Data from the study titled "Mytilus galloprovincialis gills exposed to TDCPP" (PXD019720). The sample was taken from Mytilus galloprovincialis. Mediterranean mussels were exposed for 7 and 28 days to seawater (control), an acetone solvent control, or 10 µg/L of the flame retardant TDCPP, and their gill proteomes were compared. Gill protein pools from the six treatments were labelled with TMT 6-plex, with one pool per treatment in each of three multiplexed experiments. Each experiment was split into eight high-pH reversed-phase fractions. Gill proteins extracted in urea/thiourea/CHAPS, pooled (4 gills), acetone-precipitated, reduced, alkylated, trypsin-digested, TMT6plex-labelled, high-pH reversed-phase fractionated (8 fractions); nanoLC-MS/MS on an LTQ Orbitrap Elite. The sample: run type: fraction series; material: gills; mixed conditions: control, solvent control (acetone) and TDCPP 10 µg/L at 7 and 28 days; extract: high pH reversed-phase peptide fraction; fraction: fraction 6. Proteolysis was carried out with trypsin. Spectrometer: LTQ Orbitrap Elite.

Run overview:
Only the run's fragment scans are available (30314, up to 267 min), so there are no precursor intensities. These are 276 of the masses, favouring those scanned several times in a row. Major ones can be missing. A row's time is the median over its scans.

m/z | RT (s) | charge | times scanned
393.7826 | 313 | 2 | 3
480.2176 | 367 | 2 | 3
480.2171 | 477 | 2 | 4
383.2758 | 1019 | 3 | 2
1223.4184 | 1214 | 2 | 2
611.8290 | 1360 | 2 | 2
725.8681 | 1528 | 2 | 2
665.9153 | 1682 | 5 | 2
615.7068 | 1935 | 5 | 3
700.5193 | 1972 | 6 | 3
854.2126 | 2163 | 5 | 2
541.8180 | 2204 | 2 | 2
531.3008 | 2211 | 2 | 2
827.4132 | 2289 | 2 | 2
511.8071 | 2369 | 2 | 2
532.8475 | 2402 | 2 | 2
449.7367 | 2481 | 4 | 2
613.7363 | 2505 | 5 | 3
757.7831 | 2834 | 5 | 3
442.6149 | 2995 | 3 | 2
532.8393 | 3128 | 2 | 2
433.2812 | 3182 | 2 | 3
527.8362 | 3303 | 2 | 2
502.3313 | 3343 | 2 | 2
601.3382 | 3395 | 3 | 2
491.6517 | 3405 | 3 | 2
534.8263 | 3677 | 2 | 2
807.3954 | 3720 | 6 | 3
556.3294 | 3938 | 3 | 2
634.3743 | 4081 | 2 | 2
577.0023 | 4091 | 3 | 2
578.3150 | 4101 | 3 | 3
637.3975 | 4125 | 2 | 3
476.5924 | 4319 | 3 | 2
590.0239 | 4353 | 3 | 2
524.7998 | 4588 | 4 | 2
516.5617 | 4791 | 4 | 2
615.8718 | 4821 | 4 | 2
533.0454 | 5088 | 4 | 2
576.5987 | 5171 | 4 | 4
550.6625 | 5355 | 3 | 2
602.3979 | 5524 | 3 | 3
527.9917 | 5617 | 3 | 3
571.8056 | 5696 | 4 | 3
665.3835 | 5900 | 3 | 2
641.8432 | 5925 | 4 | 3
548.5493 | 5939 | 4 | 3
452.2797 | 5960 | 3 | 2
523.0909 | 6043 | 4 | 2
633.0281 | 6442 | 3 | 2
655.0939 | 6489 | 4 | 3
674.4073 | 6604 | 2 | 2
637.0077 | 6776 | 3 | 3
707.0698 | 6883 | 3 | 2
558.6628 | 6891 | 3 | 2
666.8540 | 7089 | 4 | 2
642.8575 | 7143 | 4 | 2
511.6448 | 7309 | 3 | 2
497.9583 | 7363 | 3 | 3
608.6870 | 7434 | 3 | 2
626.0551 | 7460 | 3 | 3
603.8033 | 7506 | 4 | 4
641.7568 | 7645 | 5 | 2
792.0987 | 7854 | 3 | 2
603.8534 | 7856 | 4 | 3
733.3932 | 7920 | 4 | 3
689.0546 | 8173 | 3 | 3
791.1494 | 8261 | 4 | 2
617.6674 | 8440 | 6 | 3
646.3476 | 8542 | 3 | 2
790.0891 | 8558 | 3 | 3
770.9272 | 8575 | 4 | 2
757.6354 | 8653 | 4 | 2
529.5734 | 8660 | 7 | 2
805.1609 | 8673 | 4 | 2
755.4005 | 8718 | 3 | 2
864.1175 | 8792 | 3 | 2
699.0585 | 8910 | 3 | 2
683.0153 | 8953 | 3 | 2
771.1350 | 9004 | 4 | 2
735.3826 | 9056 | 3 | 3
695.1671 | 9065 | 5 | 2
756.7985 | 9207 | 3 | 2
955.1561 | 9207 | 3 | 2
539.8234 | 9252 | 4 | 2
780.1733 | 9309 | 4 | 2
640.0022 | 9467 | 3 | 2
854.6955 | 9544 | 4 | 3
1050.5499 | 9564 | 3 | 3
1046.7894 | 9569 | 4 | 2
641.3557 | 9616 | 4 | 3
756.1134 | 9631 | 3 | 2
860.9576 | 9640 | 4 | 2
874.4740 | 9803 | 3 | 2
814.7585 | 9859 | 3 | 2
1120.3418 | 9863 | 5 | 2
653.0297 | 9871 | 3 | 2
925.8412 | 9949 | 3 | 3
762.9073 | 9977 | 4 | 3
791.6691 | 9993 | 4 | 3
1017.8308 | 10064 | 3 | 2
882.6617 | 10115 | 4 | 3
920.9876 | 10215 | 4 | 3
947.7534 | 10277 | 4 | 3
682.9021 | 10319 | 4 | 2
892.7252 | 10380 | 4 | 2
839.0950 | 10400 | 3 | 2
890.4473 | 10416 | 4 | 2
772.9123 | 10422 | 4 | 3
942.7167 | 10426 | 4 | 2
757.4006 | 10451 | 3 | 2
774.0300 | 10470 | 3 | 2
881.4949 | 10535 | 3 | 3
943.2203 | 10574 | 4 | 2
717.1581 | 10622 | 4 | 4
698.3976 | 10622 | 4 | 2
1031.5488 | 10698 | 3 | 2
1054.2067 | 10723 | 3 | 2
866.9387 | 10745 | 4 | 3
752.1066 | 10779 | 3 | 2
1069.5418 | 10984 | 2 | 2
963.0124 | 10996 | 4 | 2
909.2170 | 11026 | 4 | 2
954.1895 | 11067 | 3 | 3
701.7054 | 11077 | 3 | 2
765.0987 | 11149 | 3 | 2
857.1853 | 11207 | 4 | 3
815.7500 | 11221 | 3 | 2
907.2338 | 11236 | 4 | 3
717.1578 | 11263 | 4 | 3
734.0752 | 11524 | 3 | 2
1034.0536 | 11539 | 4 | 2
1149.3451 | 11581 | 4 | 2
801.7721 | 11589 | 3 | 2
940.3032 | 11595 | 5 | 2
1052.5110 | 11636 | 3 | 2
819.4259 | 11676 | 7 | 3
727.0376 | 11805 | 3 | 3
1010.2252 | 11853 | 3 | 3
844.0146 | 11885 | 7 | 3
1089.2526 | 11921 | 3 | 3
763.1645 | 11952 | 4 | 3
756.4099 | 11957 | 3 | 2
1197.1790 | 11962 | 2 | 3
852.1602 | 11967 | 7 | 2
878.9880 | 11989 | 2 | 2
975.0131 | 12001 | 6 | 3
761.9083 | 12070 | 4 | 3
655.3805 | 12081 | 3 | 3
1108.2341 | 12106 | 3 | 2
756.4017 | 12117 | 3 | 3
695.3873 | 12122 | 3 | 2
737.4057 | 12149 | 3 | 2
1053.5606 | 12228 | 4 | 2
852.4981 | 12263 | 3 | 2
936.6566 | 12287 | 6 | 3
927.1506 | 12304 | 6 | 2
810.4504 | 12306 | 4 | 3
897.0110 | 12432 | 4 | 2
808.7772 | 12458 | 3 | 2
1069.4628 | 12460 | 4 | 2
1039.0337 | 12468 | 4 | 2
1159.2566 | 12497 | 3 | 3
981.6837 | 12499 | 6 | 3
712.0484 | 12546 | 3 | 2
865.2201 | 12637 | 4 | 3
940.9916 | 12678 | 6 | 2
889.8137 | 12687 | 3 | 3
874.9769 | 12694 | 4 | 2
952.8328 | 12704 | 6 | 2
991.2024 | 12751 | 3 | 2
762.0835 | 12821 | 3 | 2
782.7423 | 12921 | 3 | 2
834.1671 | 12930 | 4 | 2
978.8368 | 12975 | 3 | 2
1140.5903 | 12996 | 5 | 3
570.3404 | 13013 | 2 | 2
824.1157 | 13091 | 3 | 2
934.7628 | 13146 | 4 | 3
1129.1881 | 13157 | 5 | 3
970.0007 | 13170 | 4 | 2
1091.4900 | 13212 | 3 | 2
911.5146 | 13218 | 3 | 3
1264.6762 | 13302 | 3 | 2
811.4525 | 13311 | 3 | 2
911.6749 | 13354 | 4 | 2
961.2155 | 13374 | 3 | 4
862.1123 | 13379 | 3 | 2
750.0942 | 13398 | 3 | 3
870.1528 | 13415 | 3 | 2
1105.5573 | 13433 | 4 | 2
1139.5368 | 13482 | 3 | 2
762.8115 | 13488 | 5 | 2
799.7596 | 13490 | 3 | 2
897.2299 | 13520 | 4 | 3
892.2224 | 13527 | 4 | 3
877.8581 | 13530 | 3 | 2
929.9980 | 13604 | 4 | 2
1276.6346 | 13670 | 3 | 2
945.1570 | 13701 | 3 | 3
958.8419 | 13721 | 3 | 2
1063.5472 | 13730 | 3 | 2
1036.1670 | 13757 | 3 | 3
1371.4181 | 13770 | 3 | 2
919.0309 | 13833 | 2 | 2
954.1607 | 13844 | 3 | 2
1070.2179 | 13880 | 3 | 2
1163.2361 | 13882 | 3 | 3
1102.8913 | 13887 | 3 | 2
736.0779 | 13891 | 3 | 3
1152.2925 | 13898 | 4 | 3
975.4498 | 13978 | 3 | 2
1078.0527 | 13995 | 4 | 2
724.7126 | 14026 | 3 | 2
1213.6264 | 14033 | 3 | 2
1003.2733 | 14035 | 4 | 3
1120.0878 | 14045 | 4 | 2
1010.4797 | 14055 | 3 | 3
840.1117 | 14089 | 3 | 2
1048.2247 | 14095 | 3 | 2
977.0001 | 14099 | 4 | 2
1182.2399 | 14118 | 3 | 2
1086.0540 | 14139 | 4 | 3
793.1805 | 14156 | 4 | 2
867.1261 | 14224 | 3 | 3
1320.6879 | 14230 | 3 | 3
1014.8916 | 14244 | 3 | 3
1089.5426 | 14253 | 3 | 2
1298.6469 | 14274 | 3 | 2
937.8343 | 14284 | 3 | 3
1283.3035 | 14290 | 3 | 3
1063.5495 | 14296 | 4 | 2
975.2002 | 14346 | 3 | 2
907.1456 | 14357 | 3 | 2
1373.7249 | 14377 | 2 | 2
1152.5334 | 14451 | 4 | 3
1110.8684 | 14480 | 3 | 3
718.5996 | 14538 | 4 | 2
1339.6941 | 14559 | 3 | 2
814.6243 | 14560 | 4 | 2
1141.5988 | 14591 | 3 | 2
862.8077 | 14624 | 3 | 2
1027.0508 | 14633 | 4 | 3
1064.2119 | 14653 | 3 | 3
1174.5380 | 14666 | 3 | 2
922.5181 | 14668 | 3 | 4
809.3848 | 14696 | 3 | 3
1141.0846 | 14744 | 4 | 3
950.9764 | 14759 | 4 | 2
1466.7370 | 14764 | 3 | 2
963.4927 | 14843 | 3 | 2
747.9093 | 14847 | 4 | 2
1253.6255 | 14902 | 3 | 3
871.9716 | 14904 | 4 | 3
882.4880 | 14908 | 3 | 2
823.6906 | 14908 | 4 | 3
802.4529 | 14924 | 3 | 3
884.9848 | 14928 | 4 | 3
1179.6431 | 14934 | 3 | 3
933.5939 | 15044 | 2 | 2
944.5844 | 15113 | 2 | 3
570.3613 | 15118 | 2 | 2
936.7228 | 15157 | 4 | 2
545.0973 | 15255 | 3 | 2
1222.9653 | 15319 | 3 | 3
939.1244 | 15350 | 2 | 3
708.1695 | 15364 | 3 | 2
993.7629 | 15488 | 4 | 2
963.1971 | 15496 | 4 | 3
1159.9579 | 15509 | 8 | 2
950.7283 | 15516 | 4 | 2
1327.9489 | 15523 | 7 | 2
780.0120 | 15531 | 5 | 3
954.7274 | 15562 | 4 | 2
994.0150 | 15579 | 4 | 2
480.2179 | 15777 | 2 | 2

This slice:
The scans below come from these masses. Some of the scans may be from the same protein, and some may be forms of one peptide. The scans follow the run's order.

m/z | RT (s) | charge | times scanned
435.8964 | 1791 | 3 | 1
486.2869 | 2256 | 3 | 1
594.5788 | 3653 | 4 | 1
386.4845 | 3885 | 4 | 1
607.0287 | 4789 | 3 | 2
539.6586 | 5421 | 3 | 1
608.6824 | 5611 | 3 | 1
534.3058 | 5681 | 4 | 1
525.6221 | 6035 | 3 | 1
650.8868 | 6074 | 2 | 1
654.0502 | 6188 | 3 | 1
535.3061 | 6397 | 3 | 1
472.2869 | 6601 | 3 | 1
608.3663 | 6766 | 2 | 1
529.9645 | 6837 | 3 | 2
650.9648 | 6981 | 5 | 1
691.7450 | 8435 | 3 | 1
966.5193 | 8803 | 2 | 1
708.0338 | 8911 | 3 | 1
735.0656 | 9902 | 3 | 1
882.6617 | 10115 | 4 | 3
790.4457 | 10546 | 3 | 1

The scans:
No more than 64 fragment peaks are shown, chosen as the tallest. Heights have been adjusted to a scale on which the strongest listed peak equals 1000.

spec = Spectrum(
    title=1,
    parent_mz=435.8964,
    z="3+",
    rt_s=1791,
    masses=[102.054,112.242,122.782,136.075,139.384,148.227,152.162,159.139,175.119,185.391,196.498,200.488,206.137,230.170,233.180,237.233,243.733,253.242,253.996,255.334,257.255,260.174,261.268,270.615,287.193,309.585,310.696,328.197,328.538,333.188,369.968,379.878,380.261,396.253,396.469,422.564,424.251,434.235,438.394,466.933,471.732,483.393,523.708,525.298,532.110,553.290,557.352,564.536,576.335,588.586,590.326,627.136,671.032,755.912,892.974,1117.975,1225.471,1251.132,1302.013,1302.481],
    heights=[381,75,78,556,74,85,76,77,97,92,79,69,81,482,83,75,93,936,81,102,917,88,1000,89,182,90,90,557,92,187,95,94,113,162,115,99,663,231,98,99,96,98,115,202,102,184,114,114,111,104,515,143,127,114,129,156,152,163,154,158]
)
Fragment matches: {"y(1) +R": 175.119, "y(3) +TG": 333.188, "y(4) +T": 434.235, "y(6) +GV": 590.326, "b(1) +(tmt)-G": 287.193, "b(2) +H": 424.251, "b(3) +E": 553.290, "a(2)": 396.253, "a(3)": 525.298, "imm E": 102.054, "imm Y": 136.075, "intact tag": 230.170}
Peptide: (tmt)-GHEYGVTTGR, very high, 99%

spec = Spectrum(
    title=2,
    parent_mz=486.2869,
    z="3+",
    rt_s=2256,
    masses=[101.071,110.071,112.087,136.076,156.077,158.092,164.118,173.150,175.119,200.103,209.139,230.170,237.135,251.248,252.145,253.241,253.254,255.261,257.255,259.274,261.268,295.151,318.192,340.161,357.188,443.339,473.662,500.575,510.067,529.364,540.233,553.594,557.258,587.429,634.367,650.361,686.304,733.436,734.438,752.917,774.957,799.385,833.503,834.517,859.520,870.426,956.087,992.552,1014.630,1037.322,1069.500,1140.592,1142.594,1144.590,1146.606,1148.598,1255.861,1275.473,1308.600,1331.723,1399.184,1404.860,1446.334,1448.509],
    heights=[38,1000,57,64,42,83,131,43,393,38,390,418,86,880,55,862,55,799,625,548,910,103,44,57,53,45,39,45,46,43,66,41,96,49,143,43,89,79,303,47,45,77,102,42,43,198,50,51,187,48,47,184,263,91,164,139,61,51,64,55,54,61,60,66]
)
Fragment matches: {"y(1) +R": 175.119, "y(4) +NMH": 557.258, "y(5) +E": 686.304, "y(6) +I": 799.385, "y(7) +A": 870.426, "b(1) +(tmt)-K(tmt)": 587.429, "b(5)": 1014.630, "y(1)-NH3": 158.092, "y(2)-NH3": 295.151, "y(4)-NH3": 540.233, "imm H": 110.071, "imm R-NH3": 112.087, "intact tag": 230.170}
Peptide: (tmt)-K(tmt)AIENMHR, very high, 99%

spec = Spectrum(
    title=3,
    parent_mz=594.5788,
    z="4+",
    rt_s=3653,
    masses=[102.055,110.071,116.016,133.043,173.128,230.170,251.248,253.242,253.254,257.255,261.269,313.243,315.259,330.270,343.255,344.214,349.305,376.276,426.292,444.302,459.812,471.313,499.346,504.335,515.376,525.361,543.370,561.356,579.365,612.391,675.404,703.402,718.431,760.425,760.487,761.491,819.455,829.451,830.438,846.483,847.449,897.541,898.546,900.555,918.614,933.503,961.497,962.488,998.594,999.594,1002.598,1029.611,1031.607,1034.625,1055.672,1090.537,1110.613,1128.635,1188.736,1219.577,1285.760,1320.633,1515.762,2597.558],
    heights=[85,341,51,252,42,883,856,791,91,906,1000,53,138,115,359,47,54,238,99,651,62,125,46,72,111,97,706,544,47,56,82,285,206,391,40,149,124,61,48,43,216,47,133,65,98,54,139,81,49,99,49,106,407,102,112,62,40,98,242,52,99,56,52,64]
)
Fragment matches: {"y(1) +K(tmt)": 376.276, "y(2) +Q": 504.335, "y(3) +G": 561.356, "y(4) +K(tmt)": 918.614, "y(4)++": 459.812, "y(5) +H": 1055.672, "y(7) +ET": 1285.760, "b(1) +(tmt)-I": 343.255, "b(2) +T": 444.302, "b(3) +V": 543.370, "b(4) +C(cam)": 703.402, "b(5) +G": 760.425, "b(6) +S": 847.449, "b(7) +N": 961.497, "b(8) +E": 1090.537, "b(9) +E": 1219.577, "b(10) +T": 1320.633, "b(2)-H2O": 426.292, "b(3)-H2O": 525.361, "b(6)-H2O": 829.451, "a(1)": 315.259, "a(3)": 515.376, "a(4)": 675.404, "a(6)": 819.455, "a(7)": 933.503, "imm E": 102.055, "imm H": 110.071, "imm C(cam)": 133.043, "intact tag": 230.170}
Peptide: (tmt)-ITVC(cam)GSNEETHK(tmt)GQK(tmt), very high, 99%

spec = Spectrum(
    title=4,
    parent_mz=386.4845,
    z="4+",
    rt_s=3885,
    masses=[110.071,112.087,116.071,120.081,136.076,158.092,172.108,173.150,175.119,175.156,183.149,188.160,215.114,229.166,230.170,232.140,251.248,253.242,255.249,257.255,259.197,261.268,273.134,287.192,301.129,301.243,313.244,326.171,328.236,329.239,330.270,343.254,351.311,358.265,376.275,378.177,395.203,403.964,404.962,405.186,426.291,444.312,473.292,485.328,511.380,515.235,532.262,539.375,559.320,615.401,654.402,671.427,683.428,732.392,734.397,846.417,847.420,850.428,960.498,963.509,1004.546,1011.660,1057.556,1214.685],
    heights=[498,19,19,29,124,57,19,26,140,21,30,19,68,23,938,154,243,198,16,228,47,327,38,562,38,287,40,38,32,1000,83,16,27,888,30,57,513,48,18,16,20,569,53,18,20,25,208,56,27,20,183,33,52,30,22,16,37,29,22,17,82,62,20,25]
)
Fragment matches: {"y(1) +R": 175.119, "y(2) +G": 232.140, "y(3) +Y": 395.203, "y(4) +H": 532.262, "y(6) +DK(tmt)": 1004.546, "y(7)++ +L": 559.320, "y(8) +P": 1214.685, "b(1) +(tmt)-V": 329.239, "b(2) +P": 426.291, "b(3) +L": 539.375, "b(4) +D": 654.402, "b(5) +K(tmt)": 1011.660, "y(1)-NH3": 158.092, "y(2)-NH3": 215.114, "y(3)-NH3": 378.177, "y(4)-NH3": 515.235, "a(1)": 301.243, "a(3)": 511.380, "int. HY-CO": 273.134, "int. HY": 301.129, "int. PLD": 326.171, "int. DK(tmt)": 473.292, "int. PLDK(tmt)": 683.428, "imm H": 110.071, "imm R-NH3": 112.087, "imm Y": 136.076, "intact tag": 230.170}
Peptide: (tmt)-VPLDK(tmt)HYGR, very high, 99%

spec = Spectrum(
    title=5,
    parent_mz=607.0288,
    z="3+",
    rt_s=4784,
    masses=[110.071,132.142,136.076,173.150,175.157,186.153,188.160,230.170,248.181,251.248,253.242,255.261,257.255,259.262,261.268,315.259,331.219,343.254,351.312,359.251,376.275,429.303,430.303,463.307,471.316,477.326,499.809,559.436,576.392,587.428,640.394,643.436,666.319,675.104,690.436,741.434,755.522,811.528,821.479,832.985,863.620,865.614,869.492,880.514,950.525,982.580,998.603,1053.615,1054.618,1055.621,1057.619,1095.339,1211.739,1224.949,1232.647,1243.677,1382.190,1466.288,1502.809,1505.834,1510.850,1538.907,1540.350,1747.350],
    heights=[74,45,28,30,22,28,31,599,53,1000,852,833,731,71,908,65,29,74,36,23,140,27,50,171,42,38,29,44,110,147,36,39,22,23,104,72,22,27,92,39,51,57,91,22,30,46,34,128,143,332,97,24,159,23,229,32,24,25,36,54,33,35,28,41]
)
Fragment matches: {"y(1) +K(tmt)": 376.275, "y(2) +S": 463.307, "y(3) +L": 576.392, "y(4) +N": 690.436, "y(5) +M": 821.479, "y(6) +E": 950.525, "y(9) +PAN": 1232.647, "b(1) +(tmt)-K(tmt)": 587.428, "b(3) +PA": 755.522, "b(5) +NE": 998.603, "b(5)++": 499.809, "b(7) +MN": 1243.677, "y(1)-NH3": 359.251, "a(1)": 559.436, "intact tag": 230.170}
Peptide: (tmt)-K(tmt)PANEMNLSK(tmt), high, 90%

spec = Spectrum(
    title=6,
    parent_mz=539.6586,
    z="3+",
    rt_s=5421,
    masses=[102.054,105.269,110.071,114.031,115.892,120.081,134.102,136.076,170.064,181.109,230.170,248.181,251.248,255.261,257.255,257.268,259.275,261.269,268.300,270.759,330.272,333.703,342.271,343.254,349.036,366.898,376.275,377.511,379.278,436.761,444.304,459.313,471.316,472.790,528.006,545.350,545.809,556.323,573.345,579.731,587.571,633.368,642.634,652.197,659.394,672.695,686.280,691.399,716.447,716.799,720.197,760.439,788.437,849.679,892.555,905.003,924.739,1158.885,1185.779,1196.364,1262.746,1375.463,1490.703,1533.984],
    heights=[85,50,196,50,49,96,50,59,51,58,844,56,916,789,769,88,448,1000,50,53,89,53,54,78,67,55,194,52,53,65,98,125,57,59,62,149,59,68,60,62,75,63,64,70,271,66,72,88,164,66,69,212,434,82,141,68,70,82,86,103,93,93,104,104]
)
Fragment matches: none made
Peptide: no reliable match

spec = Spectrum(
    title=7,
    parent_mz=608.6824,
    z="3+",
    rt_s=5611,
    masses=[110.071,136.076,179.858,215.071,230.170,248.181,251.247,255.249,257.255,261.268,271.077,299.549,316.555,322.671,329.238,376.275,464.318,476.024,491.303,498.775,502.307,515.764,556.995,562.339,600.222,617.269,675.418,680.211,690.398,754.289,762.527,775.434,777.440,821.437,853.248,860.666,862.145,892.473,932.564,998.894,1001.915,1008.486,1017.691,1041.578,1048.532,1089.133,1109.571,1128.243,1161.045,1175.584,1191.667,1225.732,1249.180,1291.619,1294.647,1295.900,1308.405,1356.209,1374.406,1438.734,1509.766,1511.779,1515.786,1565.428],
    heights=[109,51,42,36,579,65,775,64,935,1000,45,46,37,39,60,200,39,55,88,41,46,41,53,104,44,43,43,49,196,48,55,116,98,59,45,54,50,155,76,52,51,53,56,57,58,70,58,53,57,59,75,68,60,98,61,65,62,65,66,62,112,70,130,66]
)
Fragment matches: {"y(1) +K(tmt)": 376.275, "y(2) +D": 491.303, "y(3) +A": 562.339, "y(5) +GA": 690.398, "y(6) +M": 821.437, "y(7) +A": 892.473, "b(1) +(tmt)-V": 329.238, "b(4) +K(tmt)MD": 932.564, "b(5)++ +A": 502.307, "b(7) +MG": 1191.667, "intact tag": 230.170}
Peptide: (tmt)-VK(tmt)MDAMGAADK(tmt), high, 90%

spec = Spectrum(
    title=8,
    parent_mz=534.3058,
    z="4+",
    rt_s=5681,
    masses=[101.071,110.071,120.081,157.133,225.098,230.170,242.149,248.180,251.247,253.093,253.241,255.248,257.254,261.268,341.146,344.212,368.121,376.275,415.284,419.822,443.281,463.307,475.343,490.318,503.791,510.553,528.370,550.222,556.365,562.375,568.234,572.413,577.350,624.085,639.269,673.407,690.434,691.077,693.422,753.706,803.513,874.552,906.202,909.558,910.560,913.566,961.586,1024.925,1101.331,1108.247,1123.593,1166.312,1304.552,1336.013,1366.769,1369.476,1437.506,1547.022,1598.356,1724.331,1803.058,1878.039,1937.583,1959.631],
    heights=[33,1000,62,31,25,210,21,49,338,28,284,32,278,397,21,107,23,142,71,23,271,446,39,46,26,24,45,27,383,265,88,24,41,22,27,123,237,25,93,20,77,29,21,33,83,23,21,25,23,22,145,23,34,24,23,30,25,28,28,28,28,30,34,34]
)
Fragment matches: {"y(1) +K(tmt)": 376.275, "y(2) +S": 463.307, "y(3) +V": 562.375, "y(4) +Q": 690.434, "y(5) +I": 803.513, "y(6) +A": 874.552, "b(1) +(tmt)-N": 344.212, "b(2) +V": 443.281, "b(3) +L": 556.365, "b(4) +H": 693.422, "b(8)": 1123.593, "y(4)-NH3": 673.407, "a(2)": 415.284, "a(3)": 528.370, "int. DH-CO": 225.098, "int. IQ": 242.149, "int. DH": 253.093, "int. DDH": 368.121, "imm Q": 101.071, "imm H": 110.071, "intact tag": 230.170}
Peptide: (tmt)-NVLHTVDDHAIQVSK(tmt), very high, 99%

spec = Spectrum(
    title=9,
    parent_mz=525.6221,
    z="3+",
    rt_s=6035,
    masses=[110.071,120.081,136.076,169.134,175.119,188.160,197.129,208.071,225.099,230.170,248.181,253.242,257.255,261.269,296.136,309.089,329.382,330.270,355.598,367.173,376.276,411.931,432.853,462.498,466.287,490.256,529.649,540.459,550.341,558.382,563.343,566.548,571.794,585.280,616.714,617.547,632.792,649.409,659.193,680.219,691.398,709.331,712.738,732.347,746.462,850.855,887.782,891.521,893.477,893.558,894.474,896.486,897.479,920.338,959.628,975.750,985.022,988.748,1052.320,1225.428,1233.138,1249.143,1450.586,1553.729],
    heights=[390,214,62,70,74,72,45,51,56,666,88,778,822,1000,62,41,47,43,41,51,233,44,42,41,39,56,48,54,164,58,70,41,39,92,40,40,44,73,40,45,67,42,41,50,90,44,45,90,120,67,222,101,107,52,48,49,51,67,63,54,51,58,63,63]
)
Fragment matches: {"y(1) +K(tmt)": 376.276, "y(3) +SS": 550.341, "y(4) +V": 649.409, "y(5) +P": 746.462, "b(2) +SH": 225.099, "b(3) +A": 296.136, "b(4) +A": 367.173, "b(6) +FA": 585.280, "b(7) +F": 732.347, "imm H": 110.071, "imm F": 120.081, "intact tag": 230.170}
Peptide: SHAAFAFPPVSSK(tmt), very high, 98%

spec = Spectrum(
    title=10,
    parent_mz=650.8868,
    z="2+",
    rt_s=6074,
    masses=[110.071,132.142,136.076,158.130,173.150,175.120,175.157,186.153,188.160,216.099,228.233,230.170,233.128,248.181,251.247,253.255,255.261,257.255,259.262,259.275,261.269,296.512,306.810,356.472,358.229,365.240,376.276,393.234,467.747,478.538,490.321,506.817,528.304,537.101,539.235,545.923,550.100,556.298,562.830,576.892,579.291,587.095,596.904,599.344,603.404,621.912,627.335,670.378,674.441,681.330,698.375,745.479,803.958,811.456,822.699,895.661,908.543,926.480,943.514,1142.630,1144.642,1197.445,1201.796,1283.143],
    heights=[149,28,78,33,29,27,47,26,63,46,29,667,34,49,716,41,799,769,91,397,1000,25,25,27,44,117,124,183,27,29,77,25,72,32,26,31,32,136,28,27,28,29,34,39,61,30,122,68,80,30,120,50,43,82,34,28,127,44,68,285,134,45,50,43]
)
Fragment matches: {"y(1) +K(tmt)": 376.276, "y(2) +N": 490.321, "y(3) +L": 603.404, "y(4) +A": 674.441, "y(5) +A": 745.479, "y(6) +Y": 908.543, "b(1) +(tmt)-Y": 393.234, "b(2) +Y": 556.298, "b(3) +A": 627.335, "b(4) +A": 698.375, "b(5) +L": 811.456, "a(1)": 365.240, "a(2)": 528.304, "a(3)": 599.344, "a(4)": 670.378, "imm Y": 136.076, "intact tag": 230.170}
Peptide: (tmt)-YYAALNK(tmt), very high, 99%

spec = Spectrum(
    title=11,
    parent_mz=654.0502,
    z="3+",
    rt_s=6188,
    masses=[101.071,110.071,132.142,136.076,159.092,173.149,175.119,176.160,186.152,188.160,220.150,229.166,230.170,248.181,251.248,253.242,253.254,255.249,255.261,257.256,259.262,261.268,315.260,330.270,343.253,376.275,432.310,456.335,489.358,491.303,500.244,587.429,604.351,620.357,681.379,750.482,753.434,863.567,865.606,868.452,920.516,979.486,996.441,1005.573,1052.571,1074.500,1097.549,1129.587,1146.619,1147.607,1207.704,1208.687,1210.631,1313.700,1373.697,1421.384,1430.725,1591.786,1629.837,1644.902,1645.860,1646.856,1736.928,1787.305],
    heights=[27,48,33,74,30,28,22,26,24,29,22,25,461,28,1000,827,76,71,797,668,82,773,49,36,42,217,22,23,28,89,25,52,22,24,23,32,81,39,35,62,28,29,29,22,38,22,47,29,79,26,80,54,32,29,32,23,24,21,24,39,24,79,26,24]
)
Fragment matches: {"y(1) +K(tmt)": 376.275, "y(2) +D": 491.303, "y(4) +VY": 753.434, "y(5) +D": 868.452, "y(7) +TQ": 1097.549, "y(8) +L": 1210.631, "y(9) +Y": 1373.697, "b(1) +(tmt)-K(tmt)": 587.429, "b(2) +Y": 750.482, "b(3) +L": 863.567, "b(6) +TQD": 1207.704, "b(6)++": 604.351, "y(6)-NH3": 979.486, "imm Q": 101.071, "imm Y": 136.076}
Peptide: (tmt)-K(tmt)YLTQDVYDK(tmt), moderate, 80% / (tmt)-K(tmt)YITQDVYDK(tmt), very low, 5%
The sequence fits with Ile and with Leu.

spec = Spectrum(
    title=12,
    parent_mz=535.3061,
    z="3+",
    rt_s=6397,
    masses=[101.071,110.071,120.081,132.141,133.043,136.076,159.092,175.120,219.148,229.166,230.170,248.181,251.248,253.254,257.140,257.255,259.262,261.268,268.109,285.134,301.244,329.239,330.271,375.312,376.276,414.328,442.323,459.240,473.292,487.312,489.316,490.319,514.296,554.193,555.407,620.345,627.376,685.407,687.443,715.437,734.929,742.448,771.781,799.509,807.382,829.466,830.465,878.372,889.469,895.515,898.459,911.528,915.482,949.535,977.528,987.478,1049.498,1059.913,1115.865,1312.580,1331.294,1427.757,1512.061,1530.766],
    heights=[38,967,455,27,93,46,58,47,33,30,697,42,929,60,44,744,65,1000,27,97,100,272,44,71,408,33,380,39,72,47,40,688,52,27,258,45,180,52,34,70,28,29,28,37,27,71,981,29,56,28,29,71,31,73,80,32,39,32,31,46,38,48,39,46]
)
Fragment matches: {"y(1) +K(tmt)": 376.276, "y(2) +N": 490.319, "y(3) +H": 627.376, "y(5) +DF": 889.469, "y(6) +C(cam)": 1049.498, "b(1) +(tmt)-V": 329.239, "b(2) +I": 442.323, "b(3) +L": 555.407, "b(4) +C(cam)": 715.437, "b(5) +D": 830.465, "b(6) +F": 977.528, "y(2)-NH3": 473.292, "a(1)": 301.244, "a(2)": 414.328, "a(4)": 687.443, "a(6)": 949.535, "int. FH-CO": 257.140, "int. FH": 285.134, "imm H": 110.071, "imm F": 120.081, "imm C(cam)": 133.043, "intact tag": 230.170}
Peptide: (tmt)-VILC(cam)DFHNK(tmt), very high, 99%

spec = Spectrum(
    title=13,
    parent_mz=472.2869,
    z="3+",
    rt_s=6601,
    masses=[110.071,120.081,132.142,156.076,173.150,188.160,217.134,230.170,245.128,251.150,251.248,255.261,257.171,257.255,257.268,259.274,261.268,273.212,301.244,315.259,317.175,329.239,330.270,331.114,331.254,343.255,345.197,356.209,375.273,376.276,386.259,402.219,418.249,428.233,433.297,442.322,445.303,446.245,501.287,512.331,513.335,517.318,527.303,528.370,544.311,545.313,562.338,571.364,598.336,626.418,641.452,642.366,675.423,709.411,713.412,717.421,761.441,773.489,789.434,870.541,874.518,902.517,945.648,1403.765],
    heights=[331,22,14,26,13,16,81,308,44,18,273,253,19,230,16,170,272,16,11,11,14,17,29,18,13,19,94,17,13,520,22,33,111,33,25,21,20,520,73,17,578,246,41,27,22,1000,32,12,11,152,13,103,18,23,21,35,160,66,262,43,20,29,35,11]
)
Fragment matches: {"y(1) +K(tmt)": 376.276, "y(2) +H": 513.335, "y(2)++": 257.171, "y(3) +L": 626.418, "y(4) +F": 773.489, "y(5) +P": 870.541, "b(1) +(tmt)-D": 345.197, "b(2) +T": 446.245, "b(3) +V": 545.313, "b(4) +P": 642.366, "b(5) +F": 789.434, "b(6) +L": 902.517, "b(2)-H2O": 428.233, "b(3)-H2O": 527.303, "a(2)": 418.249, "a(3)": 517.318, "a(5)": 761.441, "a(6)": 874.518, "int. PF-CO": 217.134, "int. PF": 245.128, "int. LH": 251.150, "imm H": 110.071, "imm F": 120.081, "intact tag": 230.170}
Peptide: (tmt)-DTVPFLHK(tmt), very high, 99%

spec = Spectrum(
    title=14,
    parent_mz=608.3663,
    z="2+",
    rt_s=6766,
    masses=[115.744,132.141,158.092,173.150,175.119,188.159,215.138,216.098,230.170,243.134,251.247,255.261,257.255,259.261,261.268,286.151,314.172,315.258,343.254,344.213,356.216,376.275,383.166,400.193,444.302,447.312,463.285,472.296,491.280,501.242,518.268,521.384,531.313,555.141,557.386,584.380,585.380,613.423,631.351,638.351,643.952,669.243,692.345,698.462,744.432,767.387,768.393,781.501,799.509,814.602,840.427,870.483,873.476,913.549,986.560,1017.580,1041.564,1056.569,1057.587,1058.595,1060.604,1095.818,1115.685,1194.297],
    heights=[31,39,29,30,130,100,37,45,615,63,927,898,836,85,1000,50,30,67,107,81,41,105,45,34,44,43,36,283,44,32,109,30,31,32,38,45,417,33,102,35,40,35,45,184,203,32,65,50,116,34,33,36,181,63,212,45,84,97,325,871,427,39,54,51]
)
Fragment matches: {"y(1) +R": 175.119, "y(4) +TNQ": 518.268, "y(5) +I": 631.351, "y(6) +L": 744.432, "y(7) +E": 873.476, "b(1) +(tmt)-L": 343.254, "b(2) +E": 472.296, "b(3) +L": 585.380, "b(4) +I": 698.462, "b(5) +T": 799.509, "b(6) +N": 913.549, "y(1)-NH3": 158.092, "y(2)-NH3": 286.151, "y(3)-NH3": 400.193, "y(4)-NH3": 501.242, "b(5)-H2O": 781.501, "a(1)": 315.258, "a(2)": 444.302, "a(3)": 557.386, "int. ELI": 356.216, "intact tag": 230.170}
Peptide: (tmt)-LELITNQR, very high, 99%

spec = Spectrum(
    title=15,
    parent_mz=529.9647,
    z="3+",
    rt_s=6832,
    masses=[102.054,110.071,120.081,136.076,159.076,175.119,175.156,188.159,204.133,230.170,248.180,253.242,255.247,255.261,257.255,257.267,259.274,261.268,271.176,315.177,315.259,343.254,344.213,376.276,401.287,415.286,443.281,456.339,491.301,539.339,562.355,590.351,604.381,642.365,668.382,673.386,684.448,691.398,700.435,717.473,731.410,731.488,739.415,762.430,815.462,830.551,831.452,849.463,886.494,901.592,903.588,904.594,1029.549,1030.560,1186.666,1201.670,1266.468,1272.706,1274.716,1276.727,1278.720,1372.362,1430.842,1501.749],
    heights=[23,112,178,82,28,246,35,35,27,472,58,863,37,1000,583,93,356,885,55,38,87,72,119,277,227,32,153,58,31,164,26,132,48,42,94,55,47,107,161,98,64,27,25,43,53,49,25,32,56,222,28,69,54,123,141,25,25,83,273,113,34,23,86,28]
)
Fragment matches: {"y(1) +K(tmt)": 376.276, "y(2) +Y": 539.339, "y(3) +E": 668.382, "y(4) +A": 739.415, "b(1) +(tmt)-N": 344.213, "b(2) +V": 443.281, "b(3) +F": 590.351, "b(4) +T": 691.398, "b(5) +A": 762.430, "b(6) +S": 849.463, "b(4)-H2O": 673.386, "b(6)-H2O": 831.452, "a(2)": 415.286, "a(3)": 562.355, "imm E": 102.054, "imm F": 120.081, "imm Y": 136.076, "intact tag": 230.170}
Peptide: (tmt)-NVFTASAEYK(tmt), very high, 99%

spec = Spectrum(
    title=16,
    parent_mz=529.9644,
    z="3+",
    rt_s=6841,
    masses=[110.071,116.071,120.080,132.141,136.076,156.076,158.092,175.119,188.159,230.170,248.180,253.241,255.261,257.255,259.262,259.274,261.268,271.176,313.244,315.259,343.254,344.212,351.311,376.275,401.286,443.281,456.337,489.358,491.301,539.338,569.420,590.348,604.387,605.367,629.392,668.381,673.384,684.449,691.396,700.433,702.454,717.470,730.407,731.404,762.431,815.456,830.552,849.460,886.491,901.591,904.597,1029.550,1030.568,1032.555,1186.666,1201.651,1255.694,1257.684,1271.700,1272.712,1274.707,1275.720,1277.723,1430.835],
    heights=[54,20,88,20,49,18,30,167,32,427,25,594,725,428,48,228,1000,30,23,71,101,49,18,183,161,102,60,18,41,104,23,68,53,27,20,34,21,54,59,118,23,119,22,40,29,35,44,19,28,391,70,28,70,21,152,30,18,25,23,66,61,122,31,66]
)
The same precursor as scan 15 and at about the same time. Shared peaks include scan 15's b(2), b(3), b(4), b(5), b(6), y(1), y(2) and y(3).
Fragment matches: {"y(1) +K(tmt)": 376.275, "y(2) +Y": 539.338, "y(3) +E": 668.381, "b(1) +(tmt)-N": 344.212, "b(2) +V": 443.281, "b(3) +F": 590.348, "b(4) +T": 691.396, "b(5) +A": 762.431, "b(6) +S": 849.460, "b(4)-H2O": 673.384, "imm F": 120.080, "imm Y": 136.076, "intact tag": 230.170}
Peptide: (tmt)-NVFTASAEYK(tmt), high, 90%

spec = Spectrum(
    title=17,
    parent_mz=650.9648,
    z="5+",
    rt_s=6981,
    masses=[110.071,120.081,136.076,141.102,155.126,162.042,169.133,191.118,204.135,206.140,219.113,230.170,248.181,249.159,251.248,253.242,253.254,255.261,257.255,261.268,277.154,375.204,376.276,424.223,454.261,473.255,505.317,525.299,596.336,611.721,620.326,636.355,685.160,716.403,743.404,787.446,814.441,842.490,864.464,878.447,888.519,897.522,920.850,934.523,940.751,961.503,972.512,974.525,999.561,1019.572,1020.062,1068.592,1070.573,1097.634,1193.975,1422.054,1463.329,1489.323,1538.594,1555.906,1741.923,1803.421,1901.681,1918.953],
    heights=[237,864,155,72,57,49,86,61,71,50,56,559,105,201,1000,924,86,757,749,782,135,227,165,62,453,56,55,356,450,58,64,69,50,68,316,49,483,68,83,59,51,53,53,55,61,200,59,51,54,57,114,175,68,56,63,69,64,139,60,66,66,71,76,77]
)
Fragment matches: {"y(1) +K(tmt)": 376.276, "y(2) +E": 505.317, "y(3) +M": 636.355, "y(5) +VE": 864.464, "b(2) +(tmt)-SH": 454.261, "b(3) +A": 525.299, "b(4) +A": 596.336, "b(5) +F": 743.404, "b(6) +A": 814.441, "b(7) +F": 961.503, "y(5)-NH3++": 424.223, "imm H": 110.071, "imm F": 120.081, "intact tag": 230.170}
Peptide: (tmt)-SHAAFAFPPVSSK(tmt)EDK(tmt)VEMEK(tmt), very high, 99%

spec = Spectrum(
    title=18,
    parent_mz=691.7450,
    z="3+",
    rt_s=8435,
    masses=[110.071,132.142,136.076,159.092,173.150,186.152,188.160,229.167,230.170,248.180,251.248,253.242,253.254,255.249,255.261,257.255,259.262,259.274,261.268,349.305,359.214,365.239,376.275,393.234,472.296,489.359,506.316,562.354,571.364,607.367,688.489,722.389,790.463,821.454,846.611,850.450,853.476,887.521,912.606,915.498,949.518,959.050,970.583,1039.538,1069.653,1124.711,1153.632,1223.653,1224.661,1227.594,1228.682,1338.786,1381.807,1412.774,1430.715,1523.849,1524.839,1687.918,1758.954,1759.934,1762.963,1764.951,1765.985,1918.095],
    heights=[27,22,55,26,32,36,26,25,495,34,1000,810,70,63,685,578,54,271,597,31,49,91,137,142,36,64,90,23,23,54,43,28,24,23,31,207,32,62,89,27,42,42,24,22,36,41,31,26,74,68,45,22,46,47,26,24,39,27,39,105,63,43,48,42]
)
Fragment matches: {"y(1) +K(tmt)": 376.275, "y(2) +L": 489.359, "y(3) +K(tmt)": 846.611, "y(5) +YD": 1124.711, "b(1) +(tmt)-Y": 393.234, "b(2) +L": 506.316, "b(3) +T": 607.367, "b(5) +QD": 850.450, "b(6) +V": 949.518, "a(1)": 365.239, "imm Y": 136.076, "intact tag": 230.170}
Peptide: (tmt)-YLTQDVYDK(tmt)LK(tmt), moderate, 80% / (tmt)-YITQDVYDK(tmt)LK(tmt), very low, 5%
The sequence fits with Ile and with Leu.

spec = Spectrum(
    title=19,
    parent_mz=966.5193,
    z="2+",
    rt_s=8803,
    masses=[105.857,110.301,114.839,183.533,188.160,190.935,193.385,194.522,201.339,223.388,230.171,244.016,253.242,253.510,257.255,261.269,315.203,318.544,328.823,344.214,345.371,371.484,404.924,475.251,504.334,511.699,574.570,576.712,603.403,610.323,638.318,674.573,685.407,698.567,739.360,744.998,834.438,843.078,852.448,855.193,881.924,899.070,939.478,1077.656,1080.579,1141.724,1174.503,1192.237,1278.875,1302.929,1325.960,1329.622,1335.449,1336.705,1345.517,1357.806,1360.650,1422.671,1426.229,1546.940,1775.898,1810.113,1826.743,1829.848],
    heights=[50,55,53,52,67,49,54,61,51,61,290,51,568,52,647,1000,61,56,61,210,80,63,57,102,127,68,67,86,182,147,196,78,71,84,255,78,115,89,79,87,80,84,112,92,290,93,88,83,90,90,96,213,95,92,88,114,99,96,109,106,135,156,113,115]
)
Fragment matches: {"y(2) +QK(tmt)": 504.334, "y(3) +V": 603.403, "y(7)": 1080.579, "b(1) +(tmt)-N": 344.214, "b(2) +M": 475.251, "b(3) +Y": 638.318, "b(4) +T": 739.360, "b(5) +I": 852.448, "b(6) +S": 939.478, "b(9) +FQD": 1329.622, "b(5)-H2O": 834.438, "a(3)": 610.323, "intact tag": 230.171}
Peptide: (tmt)-NMYTISFQDVQK(tmt), very high, 99%

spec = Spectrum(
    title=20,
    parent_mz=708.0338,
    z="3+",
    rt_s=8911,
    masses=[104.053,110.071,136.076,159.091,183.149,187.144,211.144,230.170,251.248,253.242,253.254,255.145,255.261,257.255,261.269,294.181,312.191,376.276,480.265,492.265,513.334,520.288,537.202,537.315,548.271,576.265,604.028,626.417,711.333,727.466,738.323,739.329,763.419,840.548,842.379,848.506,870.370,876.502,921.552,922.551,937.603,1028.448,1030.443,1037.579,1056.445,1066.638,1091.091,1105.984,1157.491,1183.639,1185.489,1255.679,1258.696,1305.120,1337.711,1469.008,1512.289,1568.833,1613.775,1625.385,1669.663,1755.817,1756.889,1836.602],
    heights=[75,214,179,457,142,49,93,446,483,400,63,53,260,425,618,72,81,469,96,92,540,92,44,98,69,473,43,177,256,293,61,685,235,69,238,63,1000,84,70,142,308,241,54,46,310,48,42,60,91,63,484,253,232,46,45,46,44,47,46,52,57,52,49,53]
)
Fragment matches: {"y(1) +K(tmt)": 376.276, "y(2) +H": 513.334, "y(3) +L": 626.417, "y(4) +T": 727.466, "y(5) +L": 840.548, "y(6) +P": 937.603, "y(7) +E": 1066.638, "b(3) +(tmt)-EGC(cam)": 576.265, "b(4) +Y": 739.329, "b(5) +M": 870.370, "b(6) +W": 1056.445, "b(7) +E": 1185.489, "a(3)": 548.271, "a(4)": 711.333, "a(5)": 842.379, "a(6)": 1028.448, "a(7)": 1157.491, "int. PL-CO": 183.149, "int. PL": 211.144, "int. PLT-H2O": 294.181, "int. PLT": 312.191, "imm M": 104.053, "imm H": 110.071, "imm Y": 136.076, "imm W": 159.091, "intact tag": 230.170}
Peptide: (tmt)-EGC(cam)YMWEPLTLHK(tmt), very high, 99%
Apparently also in the isolation window: (tmt)-FDLTGIPPAPR, charge 2, m/z 706.91; its peaks: b(2) 492.265, y(5) 537.315, b(5) 763.419, b(6) 876.502, y(9) 921.552

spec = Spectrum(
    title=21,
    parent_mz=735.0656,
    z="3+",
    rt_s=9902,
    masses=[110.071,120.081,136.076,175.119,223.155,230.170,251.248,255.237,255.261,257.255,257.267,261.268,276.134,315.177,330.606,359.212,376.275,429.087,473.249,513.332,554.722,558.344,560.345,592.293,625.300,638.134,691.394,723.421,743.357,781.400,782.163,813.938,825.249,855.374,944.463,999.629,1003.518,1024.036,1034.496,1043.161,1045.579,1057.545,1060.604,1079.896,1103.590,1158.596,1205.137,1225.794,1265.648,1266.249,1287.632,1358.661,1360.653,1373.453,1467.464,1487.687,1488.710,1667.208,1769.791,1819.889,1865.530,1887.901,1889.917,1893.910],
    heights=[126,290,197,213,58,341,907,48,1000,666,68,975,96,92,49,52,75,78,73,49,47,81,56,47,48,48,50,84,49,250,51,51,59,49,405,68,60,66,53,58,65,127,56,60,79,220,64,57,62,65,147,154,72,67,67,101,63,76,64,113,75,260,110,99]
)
Fragment matches: {"y(1) +R": 175.119, "y(6)": 781.400, "y(7) +Y": 944.463, "y(8) +L": 1057.545, "y(9) +T": 1158.596, "y(10) +E": 1287.632, "y(11) +A": 1358.661, "b(1) +(tmt)-E": 359.212, "b(5)": 1045.579, "int. K(tmt)EA": 558.344, "imm F": 120.081, "imm Y": 136.076, "intact tag": 230.170}
Peptide: (tmt)-EK(tmt)EAETLYSMFQIR, very high, 99%

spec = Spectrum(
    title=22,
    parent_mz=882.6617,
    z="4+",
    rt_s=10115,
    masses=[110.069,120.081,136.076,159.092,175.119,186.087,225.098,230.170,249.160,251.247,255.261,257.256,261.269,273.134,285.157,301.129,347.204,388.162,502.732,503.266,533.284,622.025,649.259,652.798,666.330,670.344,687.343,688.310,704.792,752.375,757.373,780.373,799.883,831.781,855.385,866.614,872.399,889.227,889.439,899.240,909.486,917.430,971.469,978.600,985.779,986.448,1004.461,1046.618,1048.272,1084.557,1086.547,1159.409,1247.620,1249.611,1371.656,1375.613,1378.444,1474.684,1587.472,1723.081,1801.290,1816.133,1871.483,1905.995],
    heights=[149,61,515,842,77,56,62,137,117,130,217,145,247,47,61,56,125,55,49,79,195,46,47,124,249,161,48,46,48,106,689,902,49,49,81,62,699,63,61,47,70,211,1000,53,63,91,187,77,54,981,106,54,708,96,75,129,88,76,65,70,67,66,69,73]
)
Fragment matches: {"y(1) +R": 175.119, "y(3) +AT": 347.204, "y(4) +W": 533.284, "y(5) +H": 670.344, "y(6) +S": 757.373, "y(7) +D": 872.399, "y(8) +V": 971.469, "y(9) +L": 1084.557, "y(10) +Y": 1247.620, "b(3) +(tmt)-GSE": 503.266, "b(4) +Y": 666.330, "b(5) +N": 780.373, "b(6) +H": 917.430, "b(7) +S": 1004.461, "b(7)++": 502.732, "b(9)++ +WN": 652.798, "b(10) +A": 1375.613, "b(10)++": 688.310, "b(11) +V": 1474.684, "b(7)-H2O": 986.448, "a(5)": 752.375, "a(6)": 889.439, "int. NA": 186.087, "int. HS": 225.098, "int. WN-CO": 273.134, "int. NAV": 285.157, "int. WN": 301.129, "int. SWN": 388.162, "imm H": 110.069, "imm Y": 136.076, "imm W": 159.092, "intact tag": 230.170}
Peptide: (tmt)-GSEYNHSWNAVYIDDNWYLVDSHWATR, very high, 99%

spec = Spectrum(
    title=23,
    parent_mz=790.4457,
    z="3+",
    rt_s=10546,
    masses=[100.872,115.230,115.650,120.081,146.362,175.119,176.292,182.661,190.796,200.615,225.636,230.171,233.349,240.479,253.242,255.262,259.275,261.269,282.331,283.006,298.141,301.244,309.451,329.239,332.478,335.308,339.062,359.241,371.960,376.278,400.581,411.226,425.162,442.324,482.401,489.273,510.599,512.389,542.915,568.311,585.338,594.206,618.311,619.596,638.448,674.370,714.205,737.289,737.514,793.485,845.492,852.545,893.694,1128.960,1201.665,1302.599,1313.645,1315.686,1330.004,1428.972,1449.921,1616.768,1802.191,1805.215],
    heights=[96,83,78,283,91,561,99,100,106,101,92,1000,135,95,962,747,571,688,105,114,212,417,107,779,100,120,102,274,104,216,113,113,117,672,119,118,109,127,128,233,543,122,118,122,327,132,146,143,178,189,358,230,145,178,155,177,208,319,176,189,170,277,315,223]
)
Fragment matches: {"y(1) +R": 175.119, "y(3) +AL": 359.241, "y(5) +PE": 585.338, "y(7) +FI": 845.492, "y(10) +ENL": 1201.665, "b(1) +(tmt)-V": 329.239, "b(2) +I": 442.324, "b(4) +PV": 638.448, "b(5) +V": 737.514, "b(6) +D": 852.545, "y(5)-NH3": 568.311, "a(1)": 301.244, "int. PEA": 298.141, "int. PVVD": 411.226, "imm F": 120.081, "intact tag": 230.171}
Peptide: (tmt)-VIPVVDRC(cam)ENLFIPEALR, very high, 99%

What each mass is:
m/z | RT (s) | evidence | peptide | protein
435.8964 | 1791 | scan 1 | (tmt)-GHEYGVTTGR | Adenylosuccinate synthase (A0A8B6BXI6)
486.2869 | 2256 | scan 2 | (tmt)-K(tmt)AIENMHR | RRM domain-containing protein (A0A8B6H7K9)
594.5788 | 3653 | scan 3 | (tmt)-ITVC(cam)GSNEETHK(tmt)GQK(tmt) | Transglutaminase-like domain-containing protein (A0A8B6H439)
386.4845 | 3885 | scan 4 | (tmt)-VPLDK(tmt)HYGR | Transglutaminase-like domain-containing protein (A0A8B6H439)
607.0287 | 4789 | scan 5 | (tmt)-K(tmt)PANEMNLSK(tmt) | Uncharacterized protein (A0A3L5TT80)
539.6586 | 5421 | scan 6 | unknown | -
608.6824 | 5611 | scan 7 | (tmt)-VK(tmt)MDAMGAADK(tmt) | RRM domain-containing protein (A0A8B6H7K9)
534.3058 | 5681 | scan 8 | (tmt)-NVLHTVDDHAIQVSK(tmt) | Transglutaminase-like domain-containing protein (A0A8B6H439)
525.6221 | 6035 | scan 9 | SHAAFAFPPVSSK(tmt) | Creatine kinase (A0A8B6CKS3)
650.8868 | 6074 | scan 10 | (tmt)-YYAALNK(tmt) | Uncharacterized protein (A0A8B6C865)
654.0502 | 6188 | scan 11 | (tmt)-K(tmt)YLTQDVYDK(tmt) (I or L uncertain) | Creatine kinase (A0A8B6CKS3)
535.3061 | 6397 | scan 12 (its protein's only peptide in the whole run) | (tmt)-VILC(cam)DFHNK(tmt) | TRIM56 (A0A8B6C408) (rests on one peptide)
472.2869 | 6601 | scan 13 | (tmt)-DTVPFLHK(tmt) | Adenylosuccinate synthase (A0A8B6BXI6)
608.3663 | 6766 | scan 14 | (tmt)-LELITNQR | Uncharacterized protein (A0A8B6FAY2)
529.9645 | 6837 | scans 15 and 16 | (tmt)-NVFTASAEYK(tmt) | Transglutaminase-like domain-containing protein (A0A8B6H439)
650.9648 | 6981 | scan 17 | (tmt)-SHAAFAFPPVSSK(tmt)EDK(tmt)VEMEK(tmt) | Creatine kinase (A0A8B6CKS3)
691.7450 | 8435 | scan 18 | (tmt)-YLTQDVYDK(tmt)LK(tmt) (I or L uncertain) | Creatine kinase (A0A8B6CKS3)
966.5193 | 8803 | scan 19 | (tmt)-NMYTISFQDVQK(tmt) | Transglutaminase-like domain-containing protein (A0A8B6H439)
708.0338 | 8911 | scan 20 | (tmt)-EGC(cam)YMWEPLTLHK(tmt) | Transglutaminase-like domain-containing protein (A0A8B6H439)
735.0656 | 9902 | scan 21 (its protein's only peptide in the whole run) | (tmt)-EK(tmt)EAETLYSMFQIR | HD domain-containing protein (A0A8B6E047) (rests on one peptide)
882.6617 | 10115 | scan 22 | (tmt)-GSEYNHSWNAVYIDDNWYLVDSHWATR | Transglutaminase-like domain-containing protein (A0A8B6H439)
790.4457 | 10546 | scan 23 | (tmt)-VIPVVDRC(cam)ENLFIPEALR | a variant or close relative of TIR domain-containing protein (A0A8B6CSD7)

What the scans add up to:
- Scans 1 and 13: 2 peptides of Adenylosuccinate synthase (MGAL_10B065893, A0A8B6BXI6). These scans cover residues 12-19 and 103-112 of its 236 residues.
- Scans 2 and 7: 2 peptides of RRM domain-containing protein (MGAL_10B088761, A0A8B6H7K9). These scans cover residues 127-134 and 271-281 of its 624 residues.
- Scans 3, 4, 8, 15, 16, 19, 20 and 22: 7 peptides of Transglutaminase-like domain-containing protein (MGAL_10B086807, A0A8B6H439). These scans cover residues 88-99, 151-177, 281-295, 338-347, 648-662, 1219-1231 and 1273-1281 of its 1306 residues.
- Scans 9, 11, 17 and 18: 4 peptides of Creatine kinase (MGAL_10B074657, A0A8B6CKS3). These scans cover residues 22-33 and 123-143 of its 593 residues.